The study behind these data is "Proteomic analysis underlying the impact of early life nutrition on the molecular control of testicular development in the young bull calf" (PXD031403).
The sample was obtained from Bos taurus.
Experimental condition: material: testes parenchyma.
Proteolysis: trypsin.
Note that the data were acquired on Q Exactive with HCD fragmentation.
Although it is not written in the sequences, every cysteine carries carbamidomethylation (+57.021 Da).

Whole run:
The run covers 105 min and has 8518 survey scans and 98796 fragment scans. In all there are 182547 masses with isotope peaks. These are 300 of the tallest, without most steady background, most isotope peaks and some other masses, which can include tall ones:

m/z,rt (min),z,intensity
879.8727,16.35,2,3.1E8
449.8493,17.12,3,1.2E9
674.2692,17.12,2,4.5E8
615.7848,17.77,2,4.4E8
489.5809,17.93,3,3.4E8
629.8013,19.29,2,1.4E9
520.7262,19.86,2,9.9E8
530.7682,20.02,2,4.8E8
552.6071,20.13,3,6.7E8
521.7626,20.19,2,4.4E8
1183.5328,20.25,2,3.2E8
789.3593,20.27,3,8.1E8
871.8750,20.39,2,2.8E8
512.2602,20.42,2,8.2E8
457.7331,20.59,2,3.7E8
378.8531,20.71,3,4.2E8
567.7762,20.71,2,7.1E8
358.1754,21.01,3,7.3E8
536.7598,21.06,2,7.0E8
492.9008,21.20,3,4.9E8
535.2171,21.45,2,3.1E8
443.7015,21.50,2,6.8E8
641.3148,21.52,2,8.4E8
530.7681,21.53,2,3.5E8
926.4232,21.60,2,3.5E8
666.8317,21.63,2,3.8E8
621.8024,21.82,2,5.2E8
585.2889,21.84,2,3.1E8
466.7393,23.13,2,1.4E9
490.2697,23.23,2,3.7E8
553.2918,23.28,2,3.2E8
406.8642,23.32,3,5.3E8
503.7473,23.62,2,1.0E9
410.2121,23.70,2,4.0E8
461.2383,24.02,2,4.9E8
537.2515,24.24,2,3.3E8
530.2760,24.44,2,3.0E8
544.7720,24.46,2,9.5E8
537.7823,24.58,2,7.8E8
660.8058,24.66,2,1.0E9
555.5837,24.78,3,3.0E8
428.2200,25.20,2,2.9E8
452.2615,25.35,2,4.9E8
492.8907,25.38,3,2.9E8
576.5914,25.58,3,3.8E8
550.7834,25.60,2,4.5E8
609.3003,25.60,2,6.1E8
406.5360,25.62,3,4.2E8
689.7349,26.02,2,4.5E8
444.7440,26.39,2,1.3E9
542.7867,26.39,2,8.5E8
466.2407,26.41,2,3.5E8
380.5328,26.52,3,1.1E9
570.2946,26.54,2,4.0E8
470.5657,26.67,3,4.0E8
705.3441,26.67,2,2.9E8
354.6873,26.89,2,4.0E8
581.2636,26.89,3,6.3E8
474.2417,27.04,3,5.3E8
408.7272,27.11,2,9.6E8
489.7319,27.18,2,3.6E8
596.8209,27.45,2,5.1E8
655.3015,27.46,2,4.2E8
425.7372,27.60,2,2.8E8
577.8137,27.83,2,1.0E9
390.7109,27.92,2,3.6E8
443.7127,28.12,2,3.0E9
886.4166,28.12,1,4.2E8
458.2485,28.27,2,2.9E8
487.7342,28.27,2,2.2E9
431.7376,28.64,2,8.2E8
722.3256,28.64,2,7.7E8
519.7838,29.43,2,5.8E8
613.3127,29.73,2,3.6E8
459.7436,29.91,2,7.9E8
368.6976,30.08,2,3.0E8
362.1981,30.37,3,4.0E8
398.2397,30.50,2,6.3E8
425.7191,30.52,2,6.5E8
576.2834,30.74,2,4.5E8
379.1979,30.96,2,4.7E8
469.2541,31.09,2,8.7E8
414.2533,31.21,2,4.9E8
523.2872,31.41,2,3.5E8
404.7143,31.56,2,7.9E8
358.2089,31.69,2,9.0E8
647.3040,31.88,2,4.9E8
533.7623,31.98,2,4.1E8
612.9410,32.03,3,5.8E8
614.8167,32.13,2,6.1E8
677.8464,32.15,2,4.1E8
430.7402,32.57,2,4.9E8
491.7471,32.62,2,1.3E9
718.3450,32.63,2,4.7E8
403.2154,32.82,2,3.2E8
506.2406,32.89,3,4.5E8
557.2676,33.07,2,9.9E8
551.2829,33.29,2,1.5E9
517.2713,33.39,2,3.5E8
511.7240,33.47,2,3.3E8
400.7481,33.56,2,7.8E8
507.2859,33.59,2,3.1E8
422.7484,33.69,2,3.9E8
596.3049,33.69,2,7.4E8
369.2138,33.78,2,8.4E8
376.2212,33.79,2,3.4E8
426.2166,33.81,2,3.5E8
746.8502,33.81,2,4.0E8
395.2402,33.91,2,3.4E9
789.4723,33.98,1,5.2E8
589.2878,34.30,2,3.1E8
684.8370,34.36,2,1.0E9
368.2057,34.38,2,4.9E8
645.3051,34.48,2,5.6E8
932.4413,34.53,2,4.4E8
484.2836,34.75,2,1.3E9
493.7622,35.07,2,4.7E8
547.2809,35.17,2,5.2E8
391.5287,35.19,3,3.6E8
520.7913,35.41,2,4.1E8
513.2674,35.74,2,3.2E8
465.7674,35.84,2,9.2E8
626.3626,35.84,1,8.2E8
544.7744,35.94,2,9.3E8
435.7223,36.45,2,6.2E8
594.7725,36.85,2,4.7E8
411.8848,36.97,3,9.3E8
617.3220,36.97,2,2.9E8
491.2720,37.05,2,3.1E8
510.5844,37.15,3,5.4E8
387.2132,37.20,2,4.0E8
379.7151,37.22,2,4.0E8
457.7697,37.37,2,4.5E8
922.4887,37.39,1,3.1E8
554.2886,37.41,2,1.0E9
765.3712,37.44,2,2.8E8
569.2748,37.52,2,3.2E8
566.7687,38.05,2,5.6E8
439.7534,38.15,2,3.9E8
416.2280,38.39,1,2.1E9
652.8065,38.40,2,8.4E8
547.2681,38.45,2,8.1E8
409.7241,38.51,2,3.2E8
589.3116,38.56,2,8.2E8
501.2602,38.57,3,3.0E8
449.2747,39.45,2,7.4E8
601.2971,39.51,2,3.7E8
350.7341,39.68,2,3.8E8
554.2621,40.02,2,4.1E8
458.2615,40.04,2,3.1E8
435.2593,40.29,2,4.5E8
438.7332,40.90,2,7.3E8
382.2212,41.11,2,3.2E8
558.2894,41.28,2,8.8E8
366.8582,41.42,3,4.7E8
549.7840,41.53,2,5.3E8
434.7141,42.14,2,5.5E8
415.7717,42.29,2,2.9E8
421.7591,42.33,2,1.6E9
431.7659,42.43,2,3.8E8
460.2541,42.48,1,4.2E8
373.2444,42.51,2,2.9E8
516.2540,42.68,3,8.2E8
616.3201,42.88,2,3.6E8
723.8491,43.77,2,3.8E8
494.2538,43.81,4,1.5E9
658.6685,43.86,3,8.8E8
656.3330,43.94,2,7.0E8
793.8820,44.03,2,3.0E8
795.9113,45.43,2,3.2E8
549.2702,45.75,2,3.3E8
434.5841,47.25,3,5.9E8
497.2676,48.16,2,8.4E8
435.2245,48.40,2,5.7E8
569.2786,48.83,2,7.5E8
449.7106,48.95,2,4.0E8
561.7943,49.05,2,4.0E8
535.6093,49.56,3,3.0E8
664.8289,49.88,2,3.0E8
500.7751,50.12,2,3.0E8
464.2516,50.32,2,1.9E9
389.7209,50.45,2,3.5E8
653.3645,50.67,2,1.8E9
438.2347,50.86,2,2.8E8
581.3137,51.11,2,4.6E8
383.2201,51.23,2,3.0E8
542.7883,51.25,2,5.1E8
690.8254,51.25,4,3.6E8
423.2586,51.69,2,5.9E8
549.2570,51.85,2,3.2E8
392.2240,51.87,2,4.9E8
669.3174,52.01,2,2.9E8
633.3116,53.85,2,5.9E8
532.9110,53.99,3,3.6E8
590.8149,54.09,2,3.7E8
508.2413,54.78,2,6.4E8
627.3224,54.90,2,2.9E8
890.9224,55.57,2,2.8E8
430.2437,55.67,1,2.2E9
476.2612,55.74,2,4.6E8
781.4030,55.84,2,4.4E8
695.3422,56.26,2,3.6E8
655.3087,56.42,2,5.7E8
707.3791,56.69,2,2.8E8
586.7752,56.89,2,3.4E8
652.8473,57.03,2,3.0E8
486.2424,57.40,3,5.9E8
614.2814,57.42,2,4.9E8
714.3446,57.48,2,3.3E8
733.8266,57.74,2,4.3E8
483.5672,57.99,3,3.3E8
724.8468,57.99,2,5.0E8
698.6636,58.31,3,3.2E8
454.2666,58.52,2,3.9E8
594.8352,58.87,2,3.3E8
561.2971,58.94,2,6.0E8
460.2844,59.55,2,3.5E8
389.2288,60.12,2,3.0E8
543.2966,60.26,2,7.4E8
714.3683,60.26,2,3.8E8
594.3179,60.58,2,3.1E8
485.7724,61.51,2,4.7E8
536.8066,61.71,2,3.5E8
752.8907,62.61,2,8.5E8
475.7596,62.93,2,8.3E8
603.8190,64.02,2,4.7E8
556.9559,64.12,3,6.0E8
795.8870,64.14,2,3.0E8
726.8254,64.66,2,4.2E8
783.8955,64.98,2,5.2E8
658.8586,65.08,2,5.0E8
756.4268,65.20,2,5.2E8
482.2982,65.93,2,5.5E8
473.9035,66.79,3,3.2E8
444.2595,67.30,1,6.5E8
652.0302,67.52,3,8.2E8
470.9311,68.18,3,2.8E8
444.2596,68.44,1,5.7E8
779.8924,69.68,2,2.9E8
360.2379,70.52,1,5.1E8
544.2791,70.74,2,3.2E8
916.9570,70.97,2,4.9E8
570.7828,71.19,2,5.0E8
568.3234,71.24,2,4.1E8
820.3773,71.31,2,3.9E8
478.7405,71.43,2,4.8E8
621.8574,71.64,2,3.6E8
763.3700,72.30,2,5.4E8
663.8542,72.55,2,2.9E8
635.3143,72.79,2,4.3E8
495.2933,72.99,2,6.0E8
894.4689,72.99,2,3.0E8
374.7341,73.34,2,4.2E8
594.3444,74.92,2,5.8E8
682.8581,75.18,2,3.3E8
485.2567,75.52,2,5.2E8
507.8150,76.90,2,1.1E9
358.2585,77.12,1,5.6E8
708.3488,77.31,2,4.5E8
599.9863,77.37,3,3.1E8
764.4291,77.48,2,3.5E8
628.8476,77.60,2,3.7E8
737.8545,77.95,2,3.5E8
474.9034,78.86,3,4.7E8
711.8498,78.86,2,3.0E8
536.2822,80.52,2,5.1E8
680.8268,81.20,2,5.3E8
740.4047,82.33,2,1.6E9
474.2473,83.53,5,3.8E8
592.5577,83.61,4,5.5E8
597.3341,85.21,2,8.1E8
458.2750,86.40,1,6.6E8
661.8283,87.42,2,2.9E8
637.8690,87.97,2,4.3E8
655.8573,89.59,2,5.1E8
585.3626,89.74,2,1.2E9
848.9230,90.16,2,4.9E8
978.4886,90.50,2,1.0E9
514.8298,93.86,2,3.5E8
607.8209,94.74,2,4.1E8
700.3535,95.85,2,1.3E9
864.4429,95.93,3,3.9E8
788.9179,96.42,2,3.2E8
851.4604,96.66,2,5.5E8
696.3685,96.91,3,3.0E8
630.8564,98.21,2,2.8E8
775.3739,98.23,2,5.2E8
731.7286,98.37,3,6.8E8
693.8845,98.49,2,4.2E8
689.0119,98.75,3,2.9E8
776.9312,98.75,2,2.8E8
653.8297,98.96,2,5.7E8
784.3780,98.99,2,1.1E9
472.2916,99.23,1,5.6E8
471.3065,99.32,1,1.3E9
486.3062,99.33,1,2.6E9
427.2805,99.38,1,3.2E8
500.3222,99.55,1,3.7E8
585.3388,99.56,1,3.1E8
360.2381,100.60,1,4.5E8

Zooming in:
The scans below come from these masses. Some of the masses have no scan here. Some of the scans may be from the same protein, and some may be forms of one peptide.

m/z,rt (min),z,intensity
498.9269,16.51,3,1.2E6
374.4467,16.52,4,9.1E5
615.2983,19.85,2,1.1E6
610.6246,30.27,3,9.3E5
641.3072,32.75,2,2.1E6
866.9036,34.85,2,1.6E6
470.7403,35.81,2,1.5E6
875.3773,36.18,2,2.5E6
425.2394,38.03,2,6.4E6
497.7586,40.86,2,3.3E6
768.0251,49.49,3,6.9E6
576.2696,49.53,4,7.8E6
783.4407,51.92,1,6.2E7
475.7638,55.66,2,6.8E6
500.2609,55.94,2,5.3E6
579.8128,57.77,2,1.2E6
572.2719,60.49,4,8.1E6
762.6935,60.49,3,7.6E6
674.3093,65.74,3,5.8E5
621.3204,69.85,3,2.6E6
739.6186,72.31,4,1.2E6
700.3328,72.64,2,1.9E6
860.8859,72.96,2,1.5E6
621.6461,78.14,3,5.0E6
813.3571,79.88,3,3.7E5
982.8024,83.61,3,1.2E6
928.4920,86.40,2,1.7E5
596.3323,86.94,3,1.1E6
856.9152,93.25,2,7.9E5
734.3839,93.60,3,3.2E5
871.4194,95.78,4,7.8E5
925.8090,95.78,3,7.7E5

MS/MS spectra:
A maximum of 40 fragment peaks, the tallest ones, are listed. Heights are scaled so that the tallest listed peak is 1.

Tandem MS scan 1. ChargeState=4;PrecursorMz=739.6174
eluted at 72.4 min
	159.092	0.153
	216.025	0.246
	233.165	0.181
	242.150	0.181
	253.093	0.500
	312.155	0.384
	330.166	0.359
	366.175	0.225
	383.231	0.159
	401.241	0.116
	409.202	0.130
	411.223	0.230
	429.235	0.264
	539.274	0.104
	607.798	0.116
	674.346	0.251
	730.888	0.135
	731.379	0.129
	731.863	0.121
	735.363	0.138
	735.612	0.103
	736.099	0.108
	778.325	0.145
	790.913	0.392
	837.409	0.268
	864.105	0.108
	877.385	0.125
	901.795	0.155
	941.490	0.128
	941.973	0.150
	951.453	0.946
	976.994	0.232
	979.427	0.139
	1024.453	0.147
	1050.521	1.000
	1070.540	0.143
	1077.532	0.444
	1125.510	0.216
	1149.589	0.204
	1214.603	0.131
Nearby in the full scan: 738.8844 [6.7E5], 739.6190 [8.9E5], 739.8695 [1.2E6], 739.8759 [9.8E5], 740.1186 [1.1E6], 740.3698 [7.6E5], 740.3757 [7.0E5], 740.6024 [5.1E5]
Suggested sequence: DHLAAATHWASVDPAVVHPELNGAAYSR
Reliability: very likely
From: C-terminal binding protein 1 (CTBP1, A0A3Q1M504)
Peak annotations:
159.092: Imm-W
253.093: b(2)
312.155: internal VDP
366.175: b(3)
409.202: b(8)^2+
539.274: y(10)^2+
607.798: y(11)^2+
735.363: prec-NH3^4+
735.612: prec-NH3^4+ isotope
790.913: y(15)^2+
864.105: y(25)^3+
901.795: y(26)^3+
941.490: y(18)^2+
976.994: y(19)^2+
1077.532: y(10)
1214.603: y(11)
Likely also present: ESLVVNYEDLAAR/2 at m/z 739.88, with b(3) 330.166, b(4) 429.235, y(6) 674.346, y(7) 837.409, y(8) 951.453, y(9) 1050.521, y(10) 1149.589

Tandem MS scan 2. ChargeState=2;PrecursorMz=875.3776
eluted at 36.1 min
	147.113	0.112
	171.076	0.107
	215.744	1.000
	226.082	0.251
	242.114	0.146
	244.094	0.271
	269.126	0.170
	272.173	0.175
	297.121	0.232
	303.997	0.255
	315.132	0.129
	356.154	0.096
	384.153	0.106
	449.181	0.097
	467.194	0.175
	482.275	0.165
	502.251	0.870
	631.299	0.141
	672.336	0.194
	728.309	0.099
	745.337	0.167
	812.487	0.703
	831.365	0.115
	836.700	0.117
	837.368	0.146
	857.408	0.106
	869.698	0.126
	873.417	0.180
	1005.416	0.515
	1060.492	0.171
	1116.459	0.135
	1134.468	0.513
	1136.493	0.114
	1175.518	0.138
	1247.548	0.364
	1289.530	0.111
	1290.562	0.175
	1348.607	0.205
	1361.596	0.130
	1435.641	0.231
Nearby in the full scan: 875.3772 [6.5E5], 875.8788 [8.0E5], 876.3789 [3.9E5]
Suggested sequence: ENASTLEMENEPEEK
Reliability: near certain
From: Pinin (PNN, Q3SYT5)
Peak annotations:
147.113: y(1)
226.082: b(2)-H2O
244.094: b(2)
297.121: b(3)-H2O
315.132: b(3)
384.153: b(4)-H2O
502.251: y(4)
631.299: y(5)
728.309: b(7)-NH3
745.337: b(7)
1005.416: b(9)
1116.459: y(9)-H2O
1134.468: y(9)
1247.548: y(10)
1348.607: y(11)
1435.641: y(12)

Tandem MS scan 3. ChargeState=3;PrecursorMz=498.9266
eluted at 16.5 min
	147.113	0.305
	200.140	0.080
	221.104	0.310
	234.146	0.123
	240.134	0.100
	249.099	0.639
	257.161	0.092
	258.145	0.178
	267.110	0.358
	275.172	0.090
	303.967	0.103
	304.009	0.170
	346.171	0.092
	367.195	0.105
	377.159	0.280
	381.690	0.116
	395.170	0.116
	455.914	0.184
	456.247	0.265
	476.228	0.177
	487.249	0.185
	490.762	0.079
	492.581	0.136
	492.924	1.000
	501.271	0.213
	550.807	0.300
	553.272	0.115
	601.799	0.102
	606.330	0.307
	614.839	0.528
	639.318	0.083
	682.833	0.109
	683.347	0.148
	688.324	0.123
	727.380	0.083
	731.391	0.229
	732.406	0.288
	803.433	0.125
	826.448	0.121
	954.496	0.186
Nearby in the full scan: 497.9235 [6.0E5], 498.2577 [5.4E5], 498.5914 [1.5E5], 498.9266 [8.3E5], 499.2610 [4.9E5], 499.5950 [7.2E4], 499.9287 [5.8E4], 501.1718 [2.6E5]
Suggested sequence: EHQVVVRNEEQK
Reliability: very likely
From: Pinin (PNN, Q3SYT5)
Peak annotations:
147.113: y(1)
249.099: b(2)-H2O
257.161: y(2)-H2O
258.145: y(2)-NH3
267.110: b(2)
275.172: y(2)
377.159: b(3)-H2O
395.170: b(3)
455.914: y(11)^3+
456.247: y(11)^3+ isotope
476.228: b(4)-H2O
492.924: prec-H2O^3+
501.271: y(8)^2+
550.807: y(9)^2+
601.799: b(10)-H2O^2+
606.330: y(10)-NH3^2+
614.839: y(10)^2+

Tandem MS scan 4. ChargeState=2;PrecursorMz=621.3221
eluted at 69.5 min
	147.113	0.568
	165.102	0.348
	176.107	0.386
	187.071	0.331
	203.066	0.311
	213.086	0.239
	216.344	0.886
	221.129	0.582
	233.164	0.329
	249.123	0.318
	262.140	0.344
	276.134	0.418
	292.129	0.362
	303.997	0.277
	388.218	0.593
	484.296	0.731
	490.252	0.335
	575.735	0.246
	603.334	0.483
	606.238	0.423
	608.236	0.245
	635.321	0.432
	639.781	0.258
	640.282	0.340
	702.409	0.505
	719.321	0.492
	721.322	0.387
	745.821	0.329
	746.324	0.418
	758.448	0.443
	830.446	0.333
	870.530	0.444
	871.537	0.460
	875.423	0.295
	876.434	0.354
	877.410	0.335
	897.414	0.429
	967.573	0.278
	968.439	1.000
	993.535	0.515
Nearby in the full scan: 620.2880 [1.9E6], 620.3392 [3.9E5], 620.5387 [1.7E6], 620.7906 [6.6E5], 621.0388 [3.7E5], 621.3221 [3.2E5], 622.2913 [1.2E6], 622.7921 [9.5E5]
Suggested sequence: FTYQVIIDDK
Reliability: near certain
From: Interferon-induced, double-stranded RNA-activated protein kinase (EIF2AK2, F6Q5B6)
Peak annotations:
147.113: y(1)
221.129: a(2)
249.123: b(2)
262.140: y(2)
490.252: y(4)
603.334: y(5)
702.409: y(6)
993.535: y(8)

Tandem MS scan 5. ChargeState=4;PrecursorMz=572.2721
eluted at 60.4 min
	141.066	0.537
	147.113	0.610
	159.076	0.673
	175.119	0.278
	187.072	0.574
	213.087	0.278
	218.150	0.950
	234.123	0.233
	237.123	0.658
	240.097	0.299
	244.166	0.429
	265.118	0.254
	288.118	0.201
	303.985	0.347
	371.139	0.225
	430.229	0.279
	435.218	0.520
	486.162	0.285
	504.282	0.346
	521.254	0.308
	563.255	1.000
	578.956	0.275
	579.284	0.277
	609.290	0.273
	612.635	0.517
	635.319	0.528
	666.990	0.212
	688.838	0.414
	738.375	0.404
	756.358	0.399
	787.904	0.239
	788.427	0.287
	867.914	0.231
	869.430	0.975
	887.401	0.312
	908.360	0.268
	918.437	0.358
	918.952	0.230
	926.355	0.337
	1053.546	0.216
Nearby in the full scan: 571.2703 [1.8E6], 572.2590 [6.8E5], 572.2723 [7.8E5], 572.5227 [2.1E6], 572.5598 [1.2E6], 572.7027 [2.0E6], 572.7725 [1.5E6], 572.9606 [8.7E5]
Suggested sequence: GETYTCVVGHEALPHMVTER
Reliability: near certain
From: Ig mu chain C region (A0A3Q1M032)
Peak annotations:
159.076: a(2)
175.119: y(1)
187.072: b(2)
237.123: internal TY-CO
265.118: internal TY
288.118: b(3)
435.218: y(7)^2+
504.282: y(4)
578.956: y(15)^3+
612.635: y(16)^3+
635.319: y(5)
666.990: y(17)^3+
688.838: y(12)^2+
738.375: y(13)^2+
787.904: y(14)^2+
867.914: y(15)^2+
869.430: y(7)
918.437: y(16)^2+
1053.546: y(9)

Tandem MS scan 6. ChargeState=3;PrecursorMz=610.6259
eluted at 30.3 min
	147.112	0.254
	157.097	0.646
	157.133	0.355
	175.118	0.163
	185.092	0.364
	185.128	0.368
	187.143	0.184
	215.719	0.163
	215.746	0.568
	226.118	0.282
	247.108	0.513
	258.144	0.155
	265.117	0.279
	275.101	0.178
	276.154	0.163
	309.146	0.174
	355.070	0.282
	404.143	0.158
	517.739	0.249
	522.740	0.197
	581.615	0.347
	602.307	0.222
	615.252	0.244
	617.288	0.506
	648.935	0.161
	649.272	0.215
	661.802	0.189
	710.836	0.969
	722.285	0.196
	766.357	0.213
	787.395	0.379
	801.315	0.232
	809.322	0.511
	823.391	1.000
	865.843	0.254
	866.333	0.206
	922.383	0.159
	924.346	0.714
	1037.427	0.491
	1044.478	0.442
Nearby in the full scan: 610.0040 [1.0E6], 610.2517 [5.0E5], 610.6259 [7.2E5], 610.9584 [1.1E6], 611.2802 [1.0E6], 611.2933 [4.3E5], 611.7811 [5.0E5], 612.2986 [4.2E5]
Suggested sequence: SPPQPAAHPCPEEAVSR
Reliability: very likely
From: Junctional cadherin 5-associated protein (JCAD, A2VE02)
Peak annotations:
157.097: a(2)
175.118: y(1)
185.092: b(2)
258.144: internal AVS
522.740: y(9)^2+
581.615: y(16)^3+
602.307: internal PQPAAH
710.836: y(13)^2+
766.357: y(14)-NH3^2+
787.395: y(7)
823.391: y(15)^2+
1044.478: y(9)
Likely also present: ALLDSSENCGR/2 at m/z 611.28, with b(2) 185.128, y(6) 722.285, y(7) 809.322, y(8) 924.346, y(9) 1037.427

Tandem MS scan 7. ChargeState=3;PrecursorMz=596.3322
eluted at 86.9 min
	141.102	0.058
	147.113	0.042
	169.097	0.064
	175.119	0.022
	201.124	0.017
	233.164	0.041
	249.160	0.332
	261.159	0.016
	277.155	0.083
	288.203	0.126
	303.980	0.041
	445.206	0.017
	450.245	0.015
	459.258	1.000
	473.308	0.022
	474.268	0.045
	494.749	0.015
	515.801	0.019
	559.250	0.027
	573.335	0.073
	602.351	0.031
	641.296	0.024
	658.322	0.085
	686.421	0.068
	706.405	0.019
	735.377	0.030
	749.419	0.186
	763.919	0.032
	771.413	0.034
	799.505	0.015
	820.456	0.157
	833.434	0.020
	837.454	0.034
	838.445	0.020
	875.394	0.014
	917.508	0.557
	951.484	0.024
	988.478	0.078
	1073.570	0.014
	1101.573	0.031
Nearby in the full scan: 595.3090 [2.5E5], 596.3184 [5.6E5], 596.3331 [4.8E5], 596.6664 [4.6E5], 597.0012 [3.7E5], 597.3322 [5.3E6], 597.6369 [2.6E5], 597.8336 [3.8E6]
Suggested sequence: IFDVRN[Deamidated]GGQILVADLR
Reliability: very likely
Alternative assignments: IFDVRNGGQ[Deamidated]ILVADLR (long shot)
From: Protein SEC13 homolog (SEC13, Q3ZCC9)
Peak annotations (first sequence):
175.119: y(1)
233.164: a(2)
261.159: b(2)
288.203: y(2)
474.268: y(4)
494.749: b(9)^2+
573.335: y(5)
686.421: y(6)
706.405: y(13)^2+
763.919: y(14)^2+
799.505: y(7)
837.454: y(15)^2+
988.478: b(9)
1073.570: a(10)
1101.573: b(10)

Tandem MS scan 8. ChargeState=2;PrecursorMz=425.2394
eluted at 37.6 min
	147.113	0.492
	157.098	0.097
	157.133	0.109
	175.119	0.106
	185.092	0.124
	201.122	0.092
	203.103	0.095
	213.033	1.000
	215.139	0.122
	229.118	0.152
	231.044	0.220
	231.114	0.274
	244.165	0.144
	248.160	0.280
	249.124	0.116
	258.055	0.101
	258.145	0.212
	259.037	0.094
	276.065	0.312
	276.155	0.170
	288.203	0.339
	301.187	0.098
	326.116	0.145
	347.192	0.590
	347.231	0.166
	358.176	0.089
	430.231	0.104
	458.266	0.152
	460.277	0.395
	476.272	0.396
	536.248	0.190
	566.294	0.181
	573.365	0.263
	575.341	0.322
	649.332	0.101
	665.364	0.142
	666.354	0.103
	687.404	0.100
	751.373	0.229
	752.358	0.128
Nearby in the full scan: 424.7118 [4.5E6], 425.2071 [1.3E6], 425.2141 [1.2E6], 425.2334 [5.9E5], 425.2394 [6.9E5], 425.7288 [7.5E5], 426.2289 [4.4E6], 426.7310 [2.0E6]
Suggested sequence: [Acetyl]-TVFLEAK
Reliability: toss-up
From: Proline rich and Gla domain 3 (PRRG3, A0ABI0NY92), if the peptide is right
Peak annotations:
147.113: y(1)
201.122: y(2)-NH3
215.139: a(2)
347.192: y(3)
460.277: y(4)

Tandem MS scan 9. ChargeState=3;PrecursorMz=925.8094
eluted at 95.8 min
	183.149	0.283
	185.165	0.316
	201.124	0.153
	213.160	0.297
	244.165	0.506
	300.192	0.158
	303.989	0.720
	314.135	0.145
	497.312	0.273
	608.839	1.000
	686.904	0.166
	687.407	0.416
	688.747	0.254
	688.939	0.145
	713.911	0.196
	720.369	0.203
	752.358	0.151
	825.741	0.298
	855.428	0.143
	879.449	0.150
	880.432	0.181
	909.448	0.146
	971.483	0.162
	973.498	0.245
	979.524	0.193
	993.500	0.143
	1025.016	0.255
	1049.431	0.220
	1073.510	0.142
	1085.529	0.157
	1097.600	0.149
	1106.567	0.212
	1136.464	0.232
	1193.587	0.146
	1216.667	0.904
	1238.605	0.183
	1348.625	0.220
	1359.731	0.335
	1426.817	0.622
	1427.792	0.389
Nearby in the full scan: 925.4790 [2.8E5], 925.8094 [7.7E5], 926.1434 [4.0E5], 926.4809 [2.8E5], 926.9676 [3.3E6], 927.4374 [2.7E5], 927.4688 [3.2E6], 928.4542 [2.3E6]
Suggested sequence: VLSPESLSCM[Oxidation]EVPIPLSDGHLPGVPK at M+1
Reliability: likely
Alternative assignments: VLSP[Oxidation]ESLSCMEVPIPLSDGHLPGVPK at M+1 (long shot)
From: Junctional cadherin 5-associated protein (JCAD, A2VE02)
Peak annotations (first sequence):
185.165: a(2)
201.124: internal LS
213.160: b(2)
244.165: y(2)
300.192: b(3)
314.135: internal SPE
497.312: y(5)
608.839: y(12)^2+
713.911: y(14)^2+
1025.016: y(19)^2+
1216.667: y(12)
1348.625: b(12)
1426.817: y(14)

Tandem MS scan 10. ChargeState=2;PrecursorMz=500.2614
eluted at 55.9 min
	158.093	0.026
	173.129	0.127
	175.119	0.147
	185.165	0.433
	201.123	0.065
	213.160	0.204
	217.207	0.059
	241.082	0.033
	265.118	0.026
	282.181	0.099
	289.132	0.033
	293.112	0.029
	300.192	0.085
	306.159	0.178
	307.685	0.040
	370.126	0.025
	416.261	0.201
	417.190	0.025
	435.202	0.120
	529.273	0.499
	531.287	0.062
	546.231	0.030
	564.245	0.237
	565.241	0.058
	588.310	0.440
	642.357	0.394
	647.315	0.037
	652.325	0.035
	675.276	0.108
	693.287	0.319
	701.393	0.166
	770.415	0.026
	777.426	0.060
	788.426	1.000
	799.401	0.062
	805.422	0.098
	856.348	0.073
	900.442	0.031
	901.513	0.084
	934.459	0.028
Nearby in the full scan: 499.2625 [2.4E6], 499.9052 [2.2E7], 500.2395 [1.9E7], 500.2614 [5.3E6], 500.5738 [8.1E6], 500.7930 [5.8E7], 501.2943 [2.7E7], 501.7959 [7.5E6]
Suggested sequence: VTFSEFAAK
Reliability: very likely
From: Transcription elongation regulator 1 (TCERG1, A0A3Q1NC33)
Peak annotations:
173.129: a(2)
201.123: b(2)
652.325: y(6)
799.401: y(7)
900.442: y(8)
Likely also present: SRLGDLYEEEMR/3 at m/z 499.91, with y(1) 175.119, y(2) 306.159, y(3) 435.202, b(5) 529.273, y(4) 564.245, b(6) 642.357, y(5) 693.287, b(7) 805.422, y(6) 856.348, b(8) 934.459

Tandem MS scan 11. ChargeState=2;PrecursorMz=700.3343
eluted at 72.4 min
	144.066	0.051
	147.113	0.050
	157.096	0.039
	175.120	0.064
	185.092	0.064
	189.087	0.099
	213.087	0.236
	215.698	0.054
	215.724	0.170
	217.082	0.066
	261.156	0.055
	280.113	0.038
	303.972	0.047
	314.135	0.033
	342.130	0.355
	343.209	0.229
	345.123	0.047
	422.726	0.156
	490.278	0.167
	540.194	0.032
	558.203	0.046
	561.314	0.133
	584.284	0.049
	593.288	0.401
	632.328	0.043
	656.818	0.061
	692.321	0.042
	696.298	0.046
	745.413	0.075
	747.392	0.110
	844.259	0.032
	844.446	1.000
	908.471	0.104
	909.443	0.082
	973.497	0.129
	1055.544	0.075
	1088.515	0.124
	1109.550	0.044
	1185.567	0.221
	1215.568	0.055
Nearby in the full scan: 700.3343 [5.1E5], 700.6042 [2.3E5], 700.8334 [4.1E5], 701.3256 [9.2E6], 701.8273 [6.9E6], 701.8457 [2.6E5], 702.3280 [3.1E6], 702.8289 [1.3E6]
Suggested sequence: SPCFYIEELNK
Reliability: very likely
From: Interferon-induced, double-stranded RNA-activated protein kinase (EIF2AK2, F6Q5B6)
Peak annotations:
147.113: y(1)
157.096: a(2)
185.092: b(2)
261.156: y(2)
345.123: b(3)
632.328: y(5)
656.818: y(10)^2+
745.413: y(6)
908.471: y(7)
1055.544: y(8)
1215.568: y(9)
Likely also present: DTPDEPWAFPAR/2 at m/z 701.32, with y(1) 175.120, b(2) 217.082, b(3) 314.135, y(3) 343.209, y(4) 490.278, b(5) 558.203, y(5) 561.314, y(6) 747.392, y(7) 844.446, y(8) 973.497, y(9) 1088.515, y(10) 1185.567

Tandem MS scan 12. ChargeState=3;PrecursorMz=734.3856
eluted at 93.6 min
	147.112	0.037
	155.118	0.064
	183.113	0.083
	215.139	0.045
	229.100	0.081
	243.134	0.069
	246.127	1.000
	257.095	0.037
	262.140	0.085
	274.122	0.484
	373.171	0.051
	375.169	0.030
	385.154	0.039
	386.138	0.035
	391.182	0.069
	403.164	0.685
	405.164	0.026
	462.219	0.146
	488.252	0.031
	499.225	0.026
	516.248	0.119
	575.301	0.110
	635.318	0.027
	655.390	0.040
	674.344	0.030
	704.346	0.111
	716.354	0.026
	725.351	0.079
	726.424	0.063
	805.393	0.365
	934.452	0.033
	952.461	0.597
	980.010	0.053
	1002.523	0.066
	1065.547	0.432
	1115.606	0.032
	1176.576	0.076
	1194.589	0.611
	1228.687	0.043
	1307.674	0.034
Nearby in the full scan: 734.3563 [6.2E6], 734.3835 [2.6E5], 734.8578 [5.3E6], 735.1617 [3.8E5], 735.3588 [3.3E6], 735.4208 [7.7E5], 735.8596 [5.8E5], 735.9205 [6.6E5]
Suggested sequence: LEALDQWYREELPAAIGAR
Reliability: toss-up
From: Uncharacterized protein (LOC516108, F1MEN1), if the peptide is right
Peak annotations:
215.139: a(2)
243.134: b(2)
655.390: y(7)
980.010: y(17)^2+
Likely also present: CLELFTELAEDK/2 at m/z 734.36, with y(1) 147.112, y(2) 262.140, b(2) 274.122, y(3) 391.182, b(3) 403.164, y(4) 462.219, b(4) 516.248, y(5) 575.301, y(6) 704.346, y(7) 805.393, y(8) 952.461, y(9) 1065.547, y(10) 1194.589, y(11) 1307.674

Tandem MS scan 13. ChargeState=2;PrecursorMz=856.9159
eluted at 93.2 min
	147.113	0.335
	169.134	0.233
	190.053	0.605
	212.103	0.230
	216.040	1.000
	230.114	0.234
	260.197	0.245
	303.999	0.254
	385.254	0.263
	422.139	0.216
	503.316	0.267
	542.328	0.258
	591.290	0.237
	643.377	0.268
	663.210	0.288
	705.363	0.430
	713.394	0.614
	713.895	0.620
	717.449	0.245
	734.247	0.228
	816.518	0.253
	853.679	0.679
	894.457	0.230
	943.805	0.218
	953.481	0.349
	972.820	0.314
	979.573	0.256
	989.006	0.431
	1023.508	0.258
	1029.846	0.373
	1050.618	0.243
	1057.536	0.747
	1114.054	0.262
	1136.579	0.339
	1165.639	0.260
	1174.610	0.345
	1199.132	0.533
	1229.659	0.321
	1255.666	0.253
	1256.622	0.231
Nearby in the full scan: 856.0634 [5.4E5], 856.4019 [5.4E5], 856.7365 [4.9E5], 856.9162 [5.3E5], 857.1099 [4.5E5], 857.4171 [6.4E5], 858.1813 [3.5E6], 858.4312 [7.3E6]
Suggested sequence: [Acetyl]-M[Oxidation]YSVEDLLISHGYK
Reliability: very likely
From: Junctional cadherin 5-associated protein (JCAD, A2VE02)
Peak annotations:
147.113: y(1)
190.053: b(1)
422.139: b(3)-H2O
591.290: y(5)
1174.610: y(10)
1255.666: y(11)-H2O

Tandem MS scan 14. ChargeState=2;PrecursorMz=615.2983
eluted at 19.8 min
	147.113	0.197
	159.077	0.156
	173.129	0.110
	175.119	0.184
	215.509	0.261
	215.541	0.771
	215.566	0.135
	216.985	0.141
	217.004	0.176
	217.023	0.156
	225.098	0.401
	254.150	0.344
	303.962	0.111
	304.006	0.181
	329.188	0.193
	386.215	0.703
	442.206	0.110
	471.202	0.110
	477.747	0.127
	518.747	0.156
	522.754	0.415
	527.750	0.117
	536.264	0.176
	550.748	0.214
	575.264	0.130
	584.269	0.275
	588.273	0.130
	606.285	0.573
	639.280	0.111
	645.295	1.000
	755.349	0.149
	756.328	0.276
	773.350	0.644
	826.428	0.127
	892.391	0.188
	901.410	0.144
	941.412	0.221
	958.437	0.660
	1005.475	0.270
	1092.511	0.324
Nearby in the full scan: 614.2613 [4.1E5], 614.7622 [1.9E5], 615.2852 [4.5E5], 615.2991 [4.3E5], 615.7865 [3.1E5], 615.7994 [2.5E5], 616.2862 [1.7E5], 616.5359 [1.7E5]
Suggested sequence: ASLGQQGSDGPGR
Reliability: near certain
From: Junctional cadherin 5-associated protein (JCAD, A2VE02)
Peak annotations:
159.077: b(2)
175.119: y(1)
254.150: b(3)-H2O
386.215: y(4)
442.206: y(9)-H2O^2+
471.202: y(10)-NH3^2+
527.750: y(11)-NH3^2+
536.264: y(11)^2+
588.273: y(6)
645.295: y(7)
755.349: y(8)-H2O
756.328: y(8)-NH3
773.350: y(8)
901.410: b(10)
941.412: y(10)-NH3
958.437: y(10)

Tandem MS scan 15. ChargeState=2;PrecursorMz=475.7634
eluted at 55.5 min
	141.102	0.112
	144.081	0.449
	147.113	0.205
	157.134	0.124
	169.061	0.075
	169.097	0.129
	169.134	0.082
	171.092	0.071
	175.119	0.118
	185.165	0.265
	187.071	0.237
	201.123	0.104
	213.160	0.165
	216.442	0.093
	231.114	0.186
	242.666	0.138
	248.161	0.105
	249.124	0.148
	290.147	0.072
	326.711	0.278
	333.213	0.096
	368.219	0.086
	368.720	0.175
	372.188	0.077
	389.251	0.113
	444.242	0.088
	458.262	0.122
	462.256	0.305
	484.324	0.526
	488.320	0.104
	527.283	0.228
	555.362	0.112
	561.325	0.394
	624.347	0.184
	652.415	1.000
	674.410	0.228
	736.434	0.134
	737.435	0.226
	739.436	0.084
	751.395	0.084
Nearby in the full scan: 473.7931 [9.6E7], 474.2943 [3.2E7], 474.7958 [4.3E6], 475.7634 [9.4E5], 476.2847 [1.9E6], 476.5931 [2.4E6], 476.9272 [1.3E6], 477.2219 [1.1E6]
Suggested sequence: EFLVESVK
Reliability: near certain
From: Pinin (PNN, Q3SYT5)
Peak annotations:
147.113: y(1)
249.124: a(2)
333.213: y(3)
372.188: b(3)-H2O
444.242: y(4)-H2O
462.256: y(4)
561.325: y(5)
674.410: y(6)

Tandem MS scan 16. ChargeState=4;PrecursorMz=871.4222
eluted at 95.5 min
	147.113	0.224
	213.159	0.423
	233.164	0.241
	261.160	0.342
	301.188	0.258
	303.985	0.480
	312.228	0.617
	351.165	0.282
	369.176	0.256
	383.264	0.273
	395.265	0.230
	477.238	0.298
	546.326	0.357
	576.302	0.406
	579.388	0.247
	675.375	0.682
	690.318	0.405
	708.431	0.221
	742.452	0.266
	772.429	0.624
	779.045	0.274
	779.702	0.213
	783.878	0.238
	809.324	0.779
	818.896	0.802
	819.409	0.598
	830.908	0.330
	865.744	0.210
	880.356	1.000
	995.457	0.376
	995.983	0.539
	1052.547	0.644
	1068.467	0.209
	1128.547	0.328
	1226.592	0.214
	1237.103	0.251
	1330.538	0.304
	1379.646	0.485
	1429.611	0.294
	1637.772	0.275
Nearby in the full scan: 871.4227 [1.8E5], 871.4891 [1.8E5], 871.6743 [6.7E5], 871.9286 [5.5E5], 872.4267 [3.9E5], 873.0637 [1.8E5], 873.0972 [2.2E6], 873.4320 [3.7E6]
Suggested sequence: LEAHSDWVRDVAWAPSIGLPTSTIASCSQDGR
Reliability: toss-up
From: Protein SEC13 homolog (SEC13, Q3ZCC9), if the peptide is right
Peak annotations:
690.318: y(13)^2+
809.324: y(7)
818.896: b(14)^2+
880.356: y(8)
995.983: b(18)^2+
1052.547: b(19)^2+
1128.547: y(22)-H2O^2+
1237.103: b(23)-NH3^2+
1379.646: b(12)

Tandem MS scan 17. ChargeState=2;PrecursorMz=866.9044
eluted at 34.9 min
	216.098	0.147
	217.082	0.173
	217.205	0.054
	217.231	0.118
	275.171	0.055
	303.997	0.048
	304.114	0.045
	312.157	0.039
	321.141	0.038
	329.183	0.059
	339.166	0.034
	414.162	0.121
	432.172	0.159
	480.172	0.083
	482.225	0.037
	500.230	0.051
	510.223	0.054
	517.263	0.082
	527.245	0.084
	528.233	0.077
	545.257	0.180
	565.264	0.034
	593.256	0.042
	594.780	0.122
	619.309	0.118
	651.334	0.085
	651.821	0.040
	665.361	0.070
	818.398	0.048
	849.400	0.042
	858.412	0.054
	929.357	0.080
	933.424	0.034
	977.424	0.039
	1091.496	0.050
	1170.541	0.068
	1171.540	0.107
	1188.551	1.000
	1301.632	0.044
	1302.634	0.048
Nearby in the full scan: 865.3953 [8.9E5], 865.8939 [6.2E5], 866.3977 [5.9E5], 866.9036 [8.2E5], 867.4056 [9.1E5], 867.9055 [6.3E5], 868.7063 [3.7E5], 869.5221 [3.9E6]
Suggested sequence: SESQLPGTDTNNNDLK
Reliability: very likely
From: Junctional cadherin 5-associated protein (JCAD, A2VE02)
Peak annotations:
216.098: internal SQ
217.082: b(2)
304.114: b(3)
329.183: internal SQL
414.162: b(4)-H2O
432.172: b(4)
517.263: a(5)
527.245: b(5)-H2O
528.233: b(5)-NH3
545.257: b(5)
594.780: y(11)^2+
818.398: y(7)
933.424: y(8)
1091.496: y(10)
1170.541: y(11)-H2O
1188.551: y(11)
1301.632: y(12)
1302.634: y(12) isotope

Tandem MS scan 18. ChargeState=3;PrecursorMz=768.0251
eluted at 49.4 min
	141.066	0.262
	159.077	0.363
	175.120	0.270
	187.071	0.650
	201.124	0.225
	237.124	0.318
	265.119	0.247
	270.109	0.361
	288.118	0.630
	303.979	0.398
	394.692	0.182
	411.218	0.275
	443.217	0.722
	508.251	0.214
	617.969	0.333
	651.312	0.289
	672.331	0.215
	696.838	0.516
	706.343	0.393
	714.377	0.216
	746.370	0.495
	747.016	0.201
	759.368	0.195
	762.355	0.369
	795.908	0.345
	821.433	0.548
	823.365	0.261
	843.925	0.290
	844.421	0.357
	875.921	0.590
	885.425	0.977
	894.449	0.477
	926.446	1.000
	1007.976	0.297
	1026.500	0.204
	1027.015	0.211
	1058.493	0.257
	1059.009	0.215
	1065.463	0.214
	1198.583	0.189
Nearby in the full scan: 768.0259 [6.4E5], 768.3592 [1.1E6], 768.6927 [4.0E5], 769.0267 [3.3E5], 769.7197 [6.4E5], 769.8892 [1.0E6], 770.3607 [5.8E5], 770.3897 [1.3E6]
Relative to scan 5, the neutral mass is about 15.99 Da heavier. Shared peaks include that scan's b(2), b(3) and y(1). Shifted by that mass, divided by the ion's charge: scan 5's y(5) to 651.312, y(7) to 885.425, y(7)^2+ to 443.217, y(12)^2+ to 696.838, y(13)^2+ to 746.370.
Suggested sequence: GETYTCVVGHEALPHM[Oxidation]VTER
Reliability: near certain
From: Ig mu chain C region (A0A3Q1M032)
Peak annotations:
159.077: a(2)
175.120: y(1)
187.071: b(2)
201.124: internal VT
237.124: internal TY-CO
265.119: internal TY
270.109: b(3)-H2O
288.118: b(3)
394.692: y(6)^2+
411.218: y(7)-CH4SO^2+
443.217: y(7)^2+
651.312: y(5)
696.838: y(12)^2+
714.377: y(13)-CH4SO^2+
746.370: y(13)^2+
762.355: prec-NH3^3+
795.908: y(14)^2+
843.925: y(15)-CH4SO^2+
844.421: y(15)-CH4SO^2+ isotope
875.921: y(15)^2+
885.425: y(7)
894.449: y(16)-CH4SO^2+
926.446: y(16)^2+
1007.976: y(17)^2+
1026.500: y(18)-CH4SO^2+
1058.493: y(18)^2+
1198.583: y(10)

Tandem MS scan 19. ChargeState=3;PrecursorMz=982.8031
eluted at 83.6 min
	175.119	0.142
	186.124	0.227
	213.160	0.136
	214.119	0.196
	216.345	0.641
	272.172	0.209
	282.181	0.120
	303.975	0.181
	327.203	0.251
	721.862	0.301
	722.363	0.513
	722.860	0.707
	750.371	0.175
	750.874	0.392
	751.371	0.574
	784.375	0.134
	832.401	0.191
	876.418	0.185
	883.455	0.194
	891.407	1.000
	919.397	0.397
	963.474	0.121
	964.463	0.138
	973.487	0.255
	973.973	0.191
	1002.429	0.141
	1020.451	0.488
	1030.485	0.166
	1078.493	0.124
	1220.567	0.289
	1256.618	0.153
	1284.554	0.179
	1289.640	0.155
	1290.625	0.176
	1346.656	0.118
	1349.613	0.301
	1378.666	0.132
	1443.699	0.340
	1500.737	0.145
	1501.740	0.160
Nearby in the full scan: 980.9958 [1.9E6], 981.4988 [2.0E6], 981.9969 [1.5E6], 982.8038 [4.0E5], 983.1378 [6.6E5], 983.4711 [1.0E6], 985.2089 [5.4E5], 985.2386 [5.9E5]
Suggested sequence: NVIAEQEVMEINQVESIEPSENETSK
Reliability: very likely
From: Pinin (PNN, Q3SYT5)
Peak annotations:
186.124: a(2)
214.119: b(2)
327.203: b(3)
883.455: b(8)
891.407: y(8)
1020.451: y(9)
1220.567: y(11)
1256.618: b(11)
1349.613: y(12)

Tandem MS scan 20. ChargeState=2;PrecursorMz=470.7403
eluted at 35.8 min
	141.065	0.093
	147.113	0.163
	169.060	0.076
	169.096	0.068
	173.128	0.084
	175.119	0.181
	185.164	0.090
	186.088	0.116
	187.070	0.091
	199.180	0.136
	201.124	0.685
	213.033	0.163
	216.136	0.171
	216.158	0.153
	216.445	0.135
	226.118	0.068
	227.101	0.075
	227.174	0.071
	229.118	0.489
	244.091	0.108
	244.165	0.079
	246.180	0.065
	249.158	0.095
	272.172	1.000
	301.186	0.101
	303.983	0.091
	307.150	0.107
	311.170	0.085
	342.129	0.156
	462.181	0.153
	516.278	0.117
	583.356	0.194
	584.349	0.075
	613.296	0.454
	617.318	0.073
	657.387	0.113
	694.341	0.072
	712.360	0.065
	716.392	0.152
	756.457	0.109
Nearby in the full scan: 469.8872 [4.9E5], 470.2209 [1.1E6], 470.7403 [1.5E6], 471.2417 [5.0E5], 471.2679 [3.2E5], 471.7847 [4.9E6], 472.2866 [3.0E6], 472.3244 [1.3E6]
Suggested sequence: DIVPEDPR
Reliability: toss-up
From: Junctional cadherin 5-associated protein (JCAD, A2VE02), if the peptide is right
Peak annotations:
175.119: y(1)
201.124: a(2)
227.101: internal PE
229.118: b(2)
272.172: y(2)
307.150: y(5)^2+
342.129: internal PED
613.296: y(5)
712.360: y(6)

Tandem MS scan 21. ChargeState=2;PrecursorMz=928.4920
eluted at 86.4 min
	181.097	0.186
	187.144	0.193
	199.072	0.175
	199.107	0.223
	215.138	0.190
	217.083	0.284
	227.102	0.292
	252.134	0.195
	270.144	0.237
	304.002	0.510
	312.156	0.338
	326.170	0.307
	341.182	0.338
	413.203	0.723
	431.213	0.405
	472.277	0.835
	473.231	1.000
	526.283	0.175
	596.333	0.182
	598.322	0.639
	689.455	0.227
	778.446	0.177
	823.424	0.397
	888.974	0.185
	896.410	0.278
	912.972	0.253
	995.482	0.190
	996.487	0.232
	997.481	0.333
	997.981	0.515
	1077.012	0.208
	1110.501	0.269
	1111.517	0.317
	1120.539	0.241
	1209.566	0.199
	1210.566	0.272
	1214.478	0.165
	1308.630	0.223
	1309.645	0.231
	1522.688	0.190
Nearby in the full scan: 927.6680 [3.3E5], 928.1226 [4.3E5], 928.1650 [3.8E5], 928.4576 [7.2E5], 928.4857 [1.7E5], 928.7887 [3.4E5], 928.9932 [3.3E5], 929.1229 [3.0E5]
Suggested sequence: TPAALAALSLTGSGTAPTAAN
Reliability: likely
From: Serine/arginine repetitive matrix 2 (SRRM2, A0A3Q1M0D6), if the peptide is right
Peak annotations:
181.097: b(2)-H2O
199.107: b(2)
252.134: b(3)-H2O
270.144: b(3)
341.182: b(4)
473.231: y(5)
596.333: b(7)
778.446: b(9)-H2O

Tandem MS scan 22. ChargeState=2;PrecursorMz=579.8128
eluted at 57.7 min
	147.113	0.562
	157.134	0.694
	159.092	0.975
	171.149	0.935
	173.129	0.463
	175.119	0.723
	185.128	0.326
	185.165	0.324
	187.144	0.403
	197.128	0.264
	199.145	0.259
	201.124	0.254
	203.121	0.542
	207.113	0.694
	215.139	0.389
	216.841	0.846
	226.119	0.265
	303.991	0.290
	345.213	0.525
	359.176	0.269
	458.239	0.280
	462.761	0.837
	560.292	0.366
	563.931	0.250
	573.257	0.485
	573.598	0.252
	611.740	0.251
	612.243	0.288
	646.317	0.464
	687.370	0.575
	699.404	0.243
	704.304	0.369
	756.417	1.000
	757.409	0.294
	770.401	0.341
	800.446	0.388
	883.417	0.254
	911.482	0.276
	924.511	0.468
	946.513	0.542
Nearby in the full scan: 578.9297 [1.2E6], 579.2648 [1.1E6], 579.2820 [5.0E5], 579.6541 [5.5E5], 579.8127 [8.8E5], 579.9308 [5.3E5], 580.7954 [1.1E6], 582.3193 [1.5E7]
Suggested sequence: MVQLGPISDAK
Reliability: very likely
From: Integrator complex subunit 14 (INTS14, Q5EA76)
Peak annotations:
147.113: y(1)
201.124: y(2)-NH3
203.121: a(2)
359.176: b(3)
687.370: y(7)
800.446: y(8)
911.482: y(9)-NH3

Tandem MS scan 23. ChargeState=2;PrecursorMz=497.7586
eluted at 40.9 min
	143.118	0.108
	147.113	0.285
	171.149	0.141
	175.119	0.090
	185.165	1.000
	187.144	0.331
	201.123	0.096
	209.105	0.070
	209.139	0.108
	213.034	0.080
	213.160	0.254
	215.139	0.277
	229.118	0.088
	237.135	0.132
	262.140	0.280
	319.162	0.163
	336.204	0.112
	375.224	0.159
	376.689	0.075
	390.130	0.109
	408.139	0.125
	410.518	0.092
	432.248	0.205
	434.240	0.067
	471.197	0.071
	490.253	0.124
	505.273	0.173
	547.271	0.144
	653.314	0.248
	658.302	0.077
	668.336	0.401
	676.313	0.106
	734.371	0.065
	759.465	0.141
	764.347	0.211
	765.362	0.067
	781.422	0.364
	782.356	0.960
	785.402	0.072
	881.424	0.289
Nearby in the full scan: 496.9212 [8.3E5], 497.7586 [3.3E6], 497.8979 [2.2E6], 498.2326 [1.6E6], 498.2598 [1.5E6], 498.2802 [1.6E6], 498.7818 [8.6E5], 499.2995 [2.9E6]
Suggested sequence: LVEYDIDK
Reliability: near certain
From: Spermine synthase (SMS, Q3SZA5)
Peak annotations:
147.113: y(1)
185.165: a(2)
201.123: internal VE-CO
213.160: b(2)
229.118: internal VE
262.140: y(2)
375.224: y(3)
390.130: internal EYD-H2O
408.139: internal EYD
490.253: y(4)
653.314: y(5)
764.347: y(6)-H2O
782.356: y(6)
881.424: y(7)
Likely also present: VVHAFDM[Oxidation]EDLGDK/3 at m/z 497.90, with y(3) 319.162, b(3) 336.204, y(4) 432.248, y(5) 547.271, y(6) 676.313

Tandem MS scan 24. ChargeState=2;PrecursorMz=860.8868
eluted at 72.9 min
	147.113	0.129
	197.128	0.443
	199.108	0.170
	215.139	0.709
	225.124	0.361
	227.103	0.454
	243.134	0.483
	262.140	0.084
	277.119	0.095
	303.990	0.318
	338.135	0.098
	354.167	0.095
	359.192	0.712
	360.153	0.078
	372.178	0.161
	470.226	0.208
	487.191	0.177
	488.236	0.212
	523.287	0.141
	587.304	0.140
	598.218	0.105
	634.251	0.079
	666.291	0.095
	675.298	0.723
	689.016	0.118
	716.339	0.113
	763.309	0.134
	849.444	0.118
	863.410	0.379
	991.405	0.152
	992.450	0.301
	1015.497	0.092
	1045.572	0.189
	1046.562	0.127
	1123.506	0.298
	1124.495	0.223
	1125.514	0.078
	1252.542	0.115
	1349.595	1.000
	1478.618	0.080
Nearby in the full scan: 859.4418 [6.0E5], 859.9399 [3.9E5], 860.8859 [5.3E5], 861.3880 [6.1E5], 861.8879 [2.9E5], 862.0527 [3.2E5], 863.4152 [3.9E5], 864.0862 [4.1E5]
Suggested sequence: ELEPEMEFEVEPDK
Reliability: near certain
From: Pinin (PNN, Q3SYT5)
Peak annotations:
147.113: y(1)
199.108: internal EP-CO
215.139: a(2)
225.124: b(2)-H2O
227.103: internal EP
243.134: b(2)
262.140: y(2)
277.119: internal EF
354.167: b(3)-H2O
359.192: y(3)
372.178: b(3)
470.226: y(4)-H2O
488.236: y(4)
587.304: y(5)
634.251: internal PEMEF
666.291: y(11)-H2O^2+
675.298: y(11)^2+
716.339: y(6)
863.410: y(7)
992.450: y(8)
1123.506: y(9)
1252.542: y(10)
1349.595: y(11)
1478.618: y(12)

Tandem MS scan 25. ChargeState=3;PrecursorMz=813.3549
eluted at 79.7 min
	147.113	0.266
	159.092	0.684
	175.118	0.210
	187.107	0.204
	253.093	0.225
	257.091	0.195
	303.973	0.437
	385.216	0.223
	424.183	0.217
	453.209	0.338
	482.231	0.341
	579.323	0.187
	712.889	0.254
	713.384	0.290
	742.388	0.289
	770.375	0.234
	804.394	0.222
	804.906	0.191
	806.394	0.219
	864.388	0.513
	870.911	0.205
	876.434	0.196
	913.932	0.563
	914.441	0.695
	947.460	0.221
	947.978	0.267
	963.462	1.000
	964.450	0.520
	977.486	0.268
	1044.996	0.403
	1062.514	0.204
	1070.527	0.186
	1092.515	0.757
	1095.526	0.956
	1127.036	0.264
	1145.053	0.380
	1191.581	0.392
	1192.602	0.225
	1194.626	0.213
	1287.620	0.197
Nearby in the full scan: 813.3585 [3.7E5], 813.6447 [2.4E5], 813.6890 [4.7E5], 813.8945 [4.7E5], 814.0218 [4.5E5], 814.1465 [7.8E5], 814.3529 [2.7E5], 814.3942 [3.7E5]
Suggested sequence: WSDQEDDEELVDTCAFLHTK
Reliability: very likely
From: CD302 antigen (CD302, A8WH74)
Peak annotations:
147.113: y(1)
159.092: Imm-W
385.216: y(3)
876.434: y(7)
977.486: y(8)
1092.515: y(9)
1191.581: y(10)

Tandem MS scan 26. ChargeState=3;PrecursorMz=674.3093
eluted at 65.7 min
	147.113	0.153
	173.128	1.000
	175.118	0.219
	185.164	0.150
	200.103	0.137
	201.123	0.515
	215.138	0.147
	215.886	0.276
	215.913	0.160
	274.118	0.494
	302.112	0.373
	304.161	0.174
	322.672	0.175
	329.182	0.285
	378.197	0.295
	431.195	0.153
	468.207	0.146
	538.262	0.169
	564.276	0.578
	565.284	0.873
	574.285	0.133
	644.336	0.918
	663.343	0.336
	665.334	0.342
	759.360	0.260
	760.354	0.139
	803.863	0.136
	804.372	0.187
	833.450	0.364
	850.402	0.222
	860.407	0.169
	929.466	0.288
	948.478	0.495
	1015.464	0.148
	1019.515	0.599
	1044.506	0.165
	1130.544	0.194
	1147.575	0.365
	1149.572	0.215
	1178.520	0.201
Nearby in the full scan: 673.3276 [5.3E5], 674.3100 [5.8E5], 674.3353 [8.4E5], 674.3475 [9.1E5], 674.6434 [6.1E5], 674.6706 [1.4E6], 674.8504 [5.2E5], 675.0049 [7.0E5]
Suggested sequence: DWLSQNVYTCQVEHNK
Reliability: very likely
From: Ig mu chain C region (A0A3Q1M032)
Peak annotations:
147.113: y(1)
274.118: a(2)
302.112: b(2)
760.354: y(12)^2+
803.863: y(13)^2+
804.372: y(13)^2+ isotope
860.407: y(14)^2+
1015.464: y(8)
1178.520: y(9)
Likely also present: SIQADGLVWGSSK/2 at m/z 674.35, with b(2) 201.123, b(3) 329.182, y(4) 378.197, y(5) 564.276, y(6) 663.343, y(8) 833.450, y(9) 948.478, y(10) 1019.515, y(11) 1147.575

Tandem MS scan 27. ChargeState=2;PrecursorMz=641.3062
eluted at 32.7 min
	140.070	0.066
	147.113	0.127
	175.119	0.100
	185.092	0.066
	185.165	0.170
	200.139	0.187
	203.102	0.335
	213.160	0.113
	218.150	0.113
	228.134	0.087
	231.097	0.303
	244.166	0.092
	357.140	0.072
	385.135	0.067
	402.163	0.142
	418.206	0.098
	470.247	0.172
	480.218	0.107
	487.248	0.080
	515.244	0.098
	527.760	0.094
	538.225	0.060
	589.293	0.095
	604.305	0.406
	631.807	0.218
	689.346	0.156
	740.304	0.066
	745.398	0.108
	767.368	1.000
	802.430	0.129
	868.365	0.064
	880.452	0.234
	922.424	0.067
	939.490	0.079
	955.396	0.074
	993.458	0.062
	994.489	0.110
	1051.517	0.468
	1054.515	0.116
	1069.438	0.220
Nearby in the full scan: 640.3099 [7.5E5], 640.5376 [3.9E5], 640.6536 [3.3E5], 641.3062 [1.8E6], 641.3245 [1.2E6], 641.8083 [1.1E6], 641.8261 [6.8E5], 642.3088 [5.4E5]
Suggested sequence: TEGNIYSVNER
Reliability: near certain
From: Interferon-induced, double-stranded RNA-activated protein kinase (EIF2AK2, F6Q5B6)
Peak annotations:
175.119: y(1)
203.102: a(2)
231.097: b(2)
385.135: b(4)-NH3
402.163: b(4)
418.206: y(3)
487.248: a(5)
515.244: b(5)
604.305: y(5)
767.368: y(6)
880.452: y(7)
994.489: y(8)
1051.517: y(9)
Likely also present: NLDHIEEAAAAK/2 at m/z 641.32, with y(1) 147.113, y(2) 218.150, b(2) 228.134, b(4) 480.218, y(7) 689.346, y(8) 802.430, b(8) 922.424, y(9) 939.490, b(9) 993.458, y(10) 1054.515

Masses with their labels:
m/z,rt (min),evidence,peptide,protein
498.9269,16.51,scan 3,EHQVVVRNEEQK,PNN
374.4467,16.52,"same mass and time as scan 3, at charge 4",EHQVVVRNEEQK,PNN
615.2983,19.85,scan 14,ASLGQQGSDGPGR,JCAD
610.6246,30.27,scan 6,SPPQPAAHPCPEEAVSR,JCAD
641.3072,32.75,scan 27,TEGNIYSVNER,EIF2AK2
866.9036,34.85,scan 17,SESQLPGTDTNNNDLK,JCAD
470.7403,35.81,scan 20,DIVPEDPR (uncertain),"JCAD, if the peptide is right"
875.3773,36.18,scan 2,ENASTLEMENEPEEK,PNN
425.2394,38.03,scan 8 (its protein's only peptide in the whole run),[Acetyl]-TVFLEAK (only a guess),"PRRG3, if the peptide is right (rests on one peptide)"
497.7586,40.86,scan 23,LVEYDIDK,SMS
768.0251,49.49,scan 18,GETYTCVVGHEALPHM[Oxidation]VTER,Ig mu chain C region (A0A3Q1M032)
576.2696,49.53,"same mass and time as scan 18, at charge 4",GETYTCVVGHEALPHM[Oxidation]VTER,Ig mu chain C region (A0A3Q1M032)
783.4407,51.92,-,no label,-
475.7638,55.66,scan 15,EFLVESVK,PNN
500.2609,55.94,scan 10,VTFSEFAAK,TCERG1
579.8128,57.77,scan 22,MVQLGPISDAK,INTS14
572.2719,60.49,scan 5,GETYTCVVGHEALPHMVTER,Ig mu chain C region (A0A3Q1M032)
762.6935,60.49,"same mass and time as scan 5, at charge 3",GETYTCVVGHEALPHMVTER,Ig mu chain C region (A0A3Q1M032)
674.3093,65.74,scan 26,DWLSQNVYTCQVEHNK,Ig mu chain C region (A0A3Q1M032)
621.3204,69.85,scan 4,FTYQVIIDDK,EIF2AK2
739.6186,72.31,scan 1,DHLAAATHWASVDPAVVHPELNGAAYSR,CTBP1
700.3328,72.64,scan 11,SPCFYIEELNK,EIF2AK2
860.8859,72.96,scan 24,ELEPEMEFEVEPDK,PNN
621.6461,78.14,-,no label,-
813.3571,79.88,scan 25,WSDQEDDEELVDTCAFLHTK,CD302
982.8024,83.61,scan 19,NVIAEQEVMEINQVESIEPSENETSK,PNN
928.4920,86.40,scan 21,TPAALAALSLTGSGTAPTAAN (uncertain),"SRRM2, if the peptide is right"
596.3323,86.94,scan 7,IFDVRN[Deamidated]GGQILVADLR (site uncertain),SEC13
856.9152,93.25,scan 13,[Acetyl]-M[Oxidation]YSVEDLLISHGYK,JCAD
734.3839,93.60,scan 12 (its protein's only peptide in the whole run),LEALDQWYREELPAAIGAR (uncertain),"Uncharacterized protein (F1MEN1), if the peptide is right (rests on one peptide)"
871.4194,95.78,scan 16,LEAHSDWVRDVAWAPSIGLPTSTIASCSQDGR (uncertain),"SEC13, if the peptide is right"
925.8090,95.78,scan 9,VLSPESLSCM[Oxidation]EVPIPLSDGHLPGVPK at M+1 (site uncertain),JCAD

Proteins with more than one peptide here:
- Scans 2, 3, 15, 19 and 24: 5 peptides of Pinin (PNN, Q3SYT5). These scans cover residues 294-305, 399-438, 448-462 and 534-541 of its 721 residues.
- Scans 4, 11 and 27: 3 peptides of Interferon-induced, double-stranded RNA-activated protein kinase (EIF2AK2, F6Q5B6). These scans cover residues 6-16, 41-50 and 248-258 of its 538 residues.
- Scans 5, 18 and 26: 2 peptides of Ig mu chain C region (A0A3Q1M032). These scans cover residues 239-254 and 458-477 of its 503 residues.
- Scans 6, 9, 13, 14 and 17: 5 peptides of Junctional cadherin 5-associated protein (JCAD, A2VE02). These scans cover residues 1-14, 227-252, 351-367, 579-594 and 759-771 of its 1305 residues. Scan 20 may belong here too.